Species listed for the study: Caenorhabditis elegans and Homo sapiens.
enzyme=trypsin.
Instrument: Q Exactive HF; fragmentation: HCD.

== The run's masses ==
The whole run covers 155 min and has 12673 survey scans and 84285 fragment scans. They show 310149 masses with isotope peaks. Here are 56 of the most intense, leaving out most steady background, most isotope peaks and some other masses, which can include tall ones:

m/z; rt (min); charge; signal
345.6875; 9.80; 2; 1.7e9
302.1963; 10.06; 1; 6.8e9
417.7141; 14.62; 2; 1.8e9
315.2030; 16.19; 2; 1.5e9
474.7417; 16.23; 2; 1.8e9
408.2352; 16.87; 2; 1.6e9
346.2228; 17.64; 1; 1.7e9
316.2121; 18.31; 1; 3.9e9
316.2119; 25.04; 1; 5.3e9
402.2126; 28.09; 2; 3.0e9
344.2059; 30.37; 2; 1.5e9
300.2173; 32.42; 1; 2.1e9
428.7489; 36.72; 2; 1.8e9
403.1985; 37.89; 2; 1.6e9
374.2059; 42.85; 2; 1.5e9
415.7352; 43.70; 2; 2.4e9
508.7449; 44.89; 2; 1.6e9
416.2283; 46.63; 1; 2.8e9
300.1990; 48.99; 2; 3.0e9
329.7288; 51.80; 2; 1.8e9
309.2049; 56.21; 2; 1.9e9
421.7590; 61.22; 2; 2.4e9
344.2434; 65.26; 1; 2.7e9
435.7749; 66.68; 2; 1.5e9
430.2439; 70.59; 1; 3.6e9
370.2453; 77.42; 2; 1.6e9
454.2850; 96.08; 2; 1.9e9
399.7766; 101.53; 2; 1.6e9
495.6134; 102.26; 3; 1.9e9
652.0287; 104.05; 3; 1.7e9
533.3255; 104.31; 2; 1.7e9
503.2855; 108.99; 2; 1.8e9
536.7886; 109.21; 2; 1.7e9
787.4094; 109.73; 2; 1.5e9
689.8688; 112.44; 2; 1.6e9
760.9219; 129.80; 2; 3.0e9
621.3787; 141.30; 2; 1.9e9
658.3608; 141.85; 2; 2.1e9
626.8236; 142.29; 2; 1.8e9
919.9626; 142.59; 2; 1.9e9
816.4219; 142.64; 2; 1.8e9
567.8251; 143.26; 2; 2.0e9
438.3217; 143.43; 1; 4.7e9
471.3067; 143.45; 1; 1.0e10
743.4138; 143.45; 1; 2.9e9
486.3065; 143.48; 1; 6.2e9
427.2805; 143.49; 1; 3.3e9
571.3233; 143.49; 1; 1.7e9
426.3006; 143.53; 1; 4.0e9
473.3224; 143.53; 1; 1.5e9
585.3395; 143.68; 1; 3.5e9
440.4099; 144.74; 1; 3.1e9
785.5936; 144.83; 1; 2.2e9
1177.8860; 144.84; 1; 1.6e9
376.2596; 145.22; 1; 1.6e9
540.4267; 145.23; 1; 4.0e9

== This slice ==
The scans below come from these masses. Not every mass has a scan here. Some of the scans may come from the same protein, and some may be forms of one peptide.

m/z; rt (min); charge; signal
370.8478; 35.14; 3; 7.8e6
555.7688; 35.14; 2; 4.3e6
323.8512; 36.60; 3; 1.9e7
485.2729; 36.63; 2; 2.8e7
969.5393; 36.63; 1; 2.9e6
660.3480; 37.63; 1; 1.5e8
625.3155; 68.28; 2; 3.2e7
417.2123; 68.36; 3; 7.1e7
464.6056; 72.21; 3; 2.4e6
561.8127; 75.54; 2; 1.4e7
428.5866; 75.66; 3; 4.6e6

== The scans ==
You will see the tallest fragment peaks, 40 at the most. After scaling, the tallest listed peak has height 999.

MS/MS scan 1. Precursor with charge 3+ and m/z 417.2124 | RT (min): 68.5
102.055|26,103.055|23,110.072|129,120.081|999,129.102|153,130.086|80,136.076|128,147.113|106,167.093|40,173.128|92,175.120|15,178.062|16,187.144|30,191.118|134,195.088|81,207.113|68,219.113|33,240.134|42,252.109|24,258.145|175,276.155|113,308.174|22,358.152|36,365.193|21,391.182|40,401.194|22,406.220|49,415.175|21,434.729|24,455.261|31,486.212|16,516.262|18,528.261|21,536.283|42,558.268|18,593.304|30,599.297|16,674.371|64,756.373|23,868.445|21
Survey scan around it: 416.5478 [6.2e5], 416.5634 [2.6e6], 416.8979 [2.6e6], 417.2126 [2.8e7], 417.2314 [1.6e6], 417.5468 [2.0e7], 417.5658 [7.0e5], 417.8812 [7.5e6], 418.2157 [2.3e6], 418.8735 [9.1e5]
Fragment ions: y1 +K 147.113 | y2 +E 276.155 | y3 +D 391.182 | y6 +GLI 674.371 | y7²⁺ +H 406.220 | y8 +G 868.445 | y8²⁺ 434.729 | y9²⁺ +Y 516.262 | b2 +FA 219.113 | y1-H2O 129.102 | y1-NH3 130.086 | y2-H2O 258.145 | a2 191.118 | internal-GH-CO 167.093 | internal-GH 195.088 | internal-GHG 252.109 | internal-HGL 308.174 | internal-YGH 358.152 | internal-GHGL 365.193 | internal-YGHG 415.175 | imm E 102.055 | imm H 110.072 | imm F 120.081 | imm Y 136.076
Likeliest peptide: FAYGHGLIDEK
Chance of being right: 99%
Protein: Serine carboxypeptidase ctsa-1.1 (ctsa-1.1, P52717)

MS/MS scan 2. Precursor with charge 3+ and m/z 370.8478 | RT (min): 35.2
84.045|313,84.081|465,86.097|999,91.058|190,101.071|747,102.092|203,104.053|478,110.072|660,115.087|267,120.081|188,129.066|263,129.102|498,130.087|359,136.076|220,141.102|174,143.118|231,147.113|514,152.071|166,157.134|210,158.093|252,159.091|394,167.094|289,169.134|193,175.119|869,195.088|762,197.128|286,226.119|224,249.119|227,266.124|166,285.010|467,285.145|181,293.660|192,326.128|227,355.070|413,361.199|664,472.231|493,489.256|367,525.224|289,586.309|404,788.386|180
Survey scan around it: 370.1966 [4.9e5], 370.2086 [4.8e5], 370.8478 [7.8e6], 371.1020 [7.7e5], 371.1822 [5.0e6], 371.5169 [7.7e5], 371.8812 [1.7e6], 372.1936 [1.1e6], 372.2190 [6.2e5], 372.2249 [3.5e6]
Fragment ions: y1 +R 175.119 | y2 +W 361.199 | y3 +Q 489.256 | y4 +P 586.309 | y4²⁺ 293.660 | y6 +MA 788.386 | b2 +GA 129.066 | b6 525.224 | y3-NH3 472.231 | y4-NH3²⁺ 285.145 | a2 101.071 | a3 158.093 | internal-GH-CO 167.094 | internal-GH 195.088 | internal-PQ 226.119 | internal-AGH 266.124 | internal-GHM 326.128 | imm Q-NH3 84.045 | imm M 104.053 | imm H 110.072 | imm W 159.091
Likeliest peptide: GAGHMAPQWR
Chance of being right: 99%
Protein: Serine carboxypeptidase ctsa-1.1 (ctsa-1.1, P52717)

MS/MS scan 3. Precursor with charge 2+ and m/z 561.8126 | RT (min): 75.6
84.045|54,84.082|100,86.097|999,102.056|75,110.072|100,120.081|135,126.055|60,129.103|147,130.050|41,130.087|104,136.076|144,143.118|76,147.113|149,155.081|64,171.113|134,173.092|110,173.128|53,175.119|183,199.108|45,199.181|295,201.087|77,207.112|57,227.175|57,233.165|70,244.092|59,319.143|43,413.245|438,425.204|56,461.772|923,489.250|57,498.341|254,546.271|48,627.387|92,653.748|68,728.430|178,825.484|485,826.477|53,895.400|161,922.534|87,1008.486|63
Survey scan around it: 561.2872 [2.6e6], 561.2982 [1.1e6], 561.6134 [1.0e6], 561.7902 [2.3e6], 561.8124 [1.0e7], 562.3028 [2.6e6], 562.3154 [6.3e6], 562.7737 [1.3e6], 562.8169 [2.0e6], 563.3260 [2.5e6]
Fragment ions: y1 +R 175.119 | y4 +PLL 498.341 | y5 +E 627.387 | y6 +T 728.430 | y7 +P 825.484 | y7²⁺ 413.245 | y8 +P 922.534 | y8²⁺ 461.772 | b2 +EA 201.087 | a1 102.056 | a2 173.092 | internal-PT-CO 171.113 | internal-PT 199.108 | internal-LL-CO 199.181 | internal-LL 227.175 | internal-PPTE 425.204 | imm E-H2O 84.045 | imm L/I 86.097
Likeliest peptide: EAPPTEPLLR
Chance of being right: 99%
Protein: Transmembrane protein 120 homolog (tmem-120, O76687)

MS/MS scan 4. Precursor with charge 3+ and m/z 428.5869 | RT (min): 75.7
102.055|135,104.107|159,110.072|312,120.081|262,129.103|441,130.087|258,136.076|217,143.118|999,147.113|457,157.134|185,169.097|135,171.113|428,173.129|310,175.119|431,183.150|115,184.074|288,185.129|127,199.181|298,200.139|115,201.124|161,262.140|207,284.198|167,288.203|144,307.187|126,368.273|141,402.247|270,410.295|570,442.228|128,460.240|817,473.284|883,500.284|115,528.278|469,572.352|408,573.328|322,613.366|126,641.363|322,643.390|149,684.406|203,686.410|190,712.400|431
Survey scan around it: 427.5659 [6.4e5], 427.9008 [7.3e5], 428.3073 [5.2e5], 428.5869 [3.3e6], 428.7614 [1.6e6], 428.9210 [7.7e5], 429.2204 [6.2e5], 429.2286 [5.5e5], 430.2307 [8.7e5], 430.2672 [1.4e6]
Fragment ions: y1 +R 175.119 | y2 +L 288.203 | y3 +N 402.247 | y4 +A 473.284 | y5 +V 572.352 | y6 +A 643.390 | b4 528.278 | b5 +L 641.363 | b6 +A 712.400 | a4 500.284 | a5 613.366 | a6 684.406 | internal-LAV 284.198 | imm E 102.055
Likeliest peptide: LREELAVANLR
Chance of being right: 99%
Protein: Transmembrane protein 120 homolog (tmem-120, O76687)

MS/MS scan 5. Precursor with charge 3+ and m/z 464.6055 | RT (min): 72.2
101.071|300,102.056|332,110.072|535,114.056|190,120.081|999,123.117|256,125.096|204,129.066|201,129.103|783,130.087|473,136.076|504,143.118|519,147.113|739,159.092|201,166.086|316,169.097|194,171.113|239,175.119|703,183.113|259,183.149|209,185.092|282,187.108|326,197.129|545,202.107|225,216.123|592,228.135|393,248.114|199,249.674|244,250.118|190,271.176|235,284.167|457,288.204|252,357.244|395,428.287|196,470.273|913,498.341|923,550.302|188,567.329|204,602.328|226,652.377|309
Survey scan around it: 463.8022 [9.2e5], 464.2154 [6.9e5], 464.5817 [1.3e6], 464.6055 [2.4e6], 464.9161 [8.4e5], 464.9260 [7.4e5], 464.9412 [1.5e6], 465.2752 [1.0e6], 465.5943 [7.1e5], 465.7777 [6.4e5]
Compared with scan 3, this peptide measures about 269.18 Da heavier. Recurring here: scan 3's y1 and y4. Moved by the same mass: scan 3's b2 to 470.273 (b4 here).
Fragment ions: y1 +R 175.119 | y2 +L 288.204 | y4 +PL 498.341 | y4²⁺ 249.674 | b4 470.273 | b5 +P 567.329 | b5²⁺ 284.167 | y2-NH3 271.176 | b5-NH3 550.302 | imm E 102.056
Likeliest peptide: IREAPPTEPLLR
Chance of being right: 90%
Protein: Transmembrane protein 120 homolog (tmem-120, O76687)

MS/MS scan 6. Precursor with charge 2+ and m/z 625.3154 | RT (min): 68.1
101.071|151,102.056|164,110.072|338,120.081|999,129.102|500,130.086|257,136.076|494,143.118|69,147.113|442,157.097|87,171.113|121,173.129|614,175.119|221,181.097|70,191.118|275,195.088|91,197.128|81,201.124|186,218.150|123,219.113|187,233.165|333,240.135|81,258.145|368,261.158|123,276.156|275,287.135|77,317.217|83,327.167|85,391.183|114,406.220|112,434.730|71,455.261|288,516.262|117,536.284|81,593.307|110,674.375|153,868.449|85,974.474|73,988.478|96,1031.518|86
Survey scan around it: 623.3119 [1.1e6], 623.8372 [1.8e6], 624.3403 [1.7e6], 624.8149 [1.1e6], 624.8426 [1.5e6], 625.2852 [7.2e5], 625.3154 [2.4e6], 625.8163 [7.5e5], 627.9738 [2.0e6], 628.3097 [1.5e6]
The same neutral mass as scan 1, at another charge and at about the same time. Recurring here: that scan's y1, y2, y3, y6, y7²⁺, y8, y8²⁺ and y9²⁺.
Fragment ions: y1 +K 147.113 | y2 +E 276.156 | y3 +D 391.183 | y6 +GLI 674.375 | y7²⁺ +H 406.220 | y8 +G 868.449 | y8²⁺ 434.730 | y9 +Y 1031.518 | y9²⁺ 516.262 | b2 +FA 219.113 | b9 974.474 | y1-H2O 129.102 | y1-NH3 130.086 | y2-H2O 258.145 | a2 191.118 | internal-GL-CO 143.118 | internal-GL 171.113 | internal-GH 195.088 | imm E 102.056 | imm H 110.072 | imm F 120.081 | imm Y 136.076
Likeliest peptide: FAYGHGLIDEK
Chance of being right: 99%
Protein: Serine carboxypeptidase ctsa-1.1 (ctsa-1.1, P52717)

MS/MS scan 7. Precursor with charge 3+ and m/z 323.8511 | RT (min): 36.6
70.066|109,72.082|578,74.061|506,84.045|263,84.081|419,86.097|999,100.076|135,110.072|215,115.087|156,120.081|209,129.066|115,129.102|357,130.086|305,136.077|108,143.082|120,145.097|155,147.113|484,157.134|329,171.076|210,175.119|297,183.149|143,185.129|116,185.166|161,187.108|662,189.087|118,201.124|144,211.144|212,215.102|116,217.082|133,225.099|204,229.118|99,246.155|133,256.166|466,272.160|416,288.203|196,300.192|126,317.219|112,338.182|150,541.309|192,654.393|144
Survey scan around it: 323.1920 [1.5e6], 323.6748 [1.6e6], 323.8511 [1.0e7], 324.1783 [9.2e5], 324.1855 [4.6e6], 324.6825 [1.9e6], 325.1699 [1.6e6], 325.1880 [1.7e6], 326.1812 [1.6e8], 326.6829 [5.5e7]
Fragment ions: y1 +K 147.113 | y1²⁺ 74.061 | y3 +VA 317.219 | y5 +SH 541.309 | y6 +L 654.393 | b2 +TD 217.082 | y1-H2O 129.102 | y1-NH3 130.086 | y2-NH3 201.124 | y3-NH3 300.192 | a2 189.087 | internal-DV-CO 187.108 | internal-DV 215.102 | internal-SH 225.099 | internal-LSH 338.182 | imm V 72.082 | imm K-NH3 84.081 | imm L/I 86.097 | imm H 110.072
Likeliest peptide: TDVLSHVAK
Chance of being right: 99%
Protein: Transmembrane protein 120 homolog (tmem-120, O76687)

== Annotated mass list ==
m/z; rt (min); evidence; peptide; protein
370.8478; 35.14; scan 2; GAGHMAPQWR; ctsa-1.1
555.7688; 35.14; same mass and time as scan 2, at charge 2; GAGHMAPQWR; ctsa-1.1
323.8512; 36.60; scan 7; TDVLSHVAK; tmem-120
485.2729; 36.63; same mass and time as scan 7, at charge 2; TDVLSHVAK; tmem-120
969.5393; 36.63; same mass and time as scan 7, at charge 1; TDVLSHVAK; tmem-120
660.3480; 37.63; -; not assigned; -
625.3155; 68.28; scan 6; FAYGHGLIDEK; ctsa-1.1
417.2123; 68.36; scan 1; FAYGHGLIDEK; ctsa-1.1
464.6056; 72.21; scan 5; IREAPPTEPLLR; tmem-120
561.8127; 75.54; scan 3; EAPPTEPLLR; tmem-120
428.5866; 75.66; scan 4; LREELAVANLR; tmem-120

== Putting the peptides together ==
- Scans 1, 2 and 6: 2 peptides of Serine carboxypeptidase ctsa-1.1 (ctsa-1.1, P52717). These scans cover residues 208-218 and 443-452 of its 469 residues.
- Scans 3, 4, 5 and 7: 4 peptides of Transmembrane protein 120 homolog (tmem-120, O76687). These scans cover residues 77-96 and 360-371 of its 384 residues.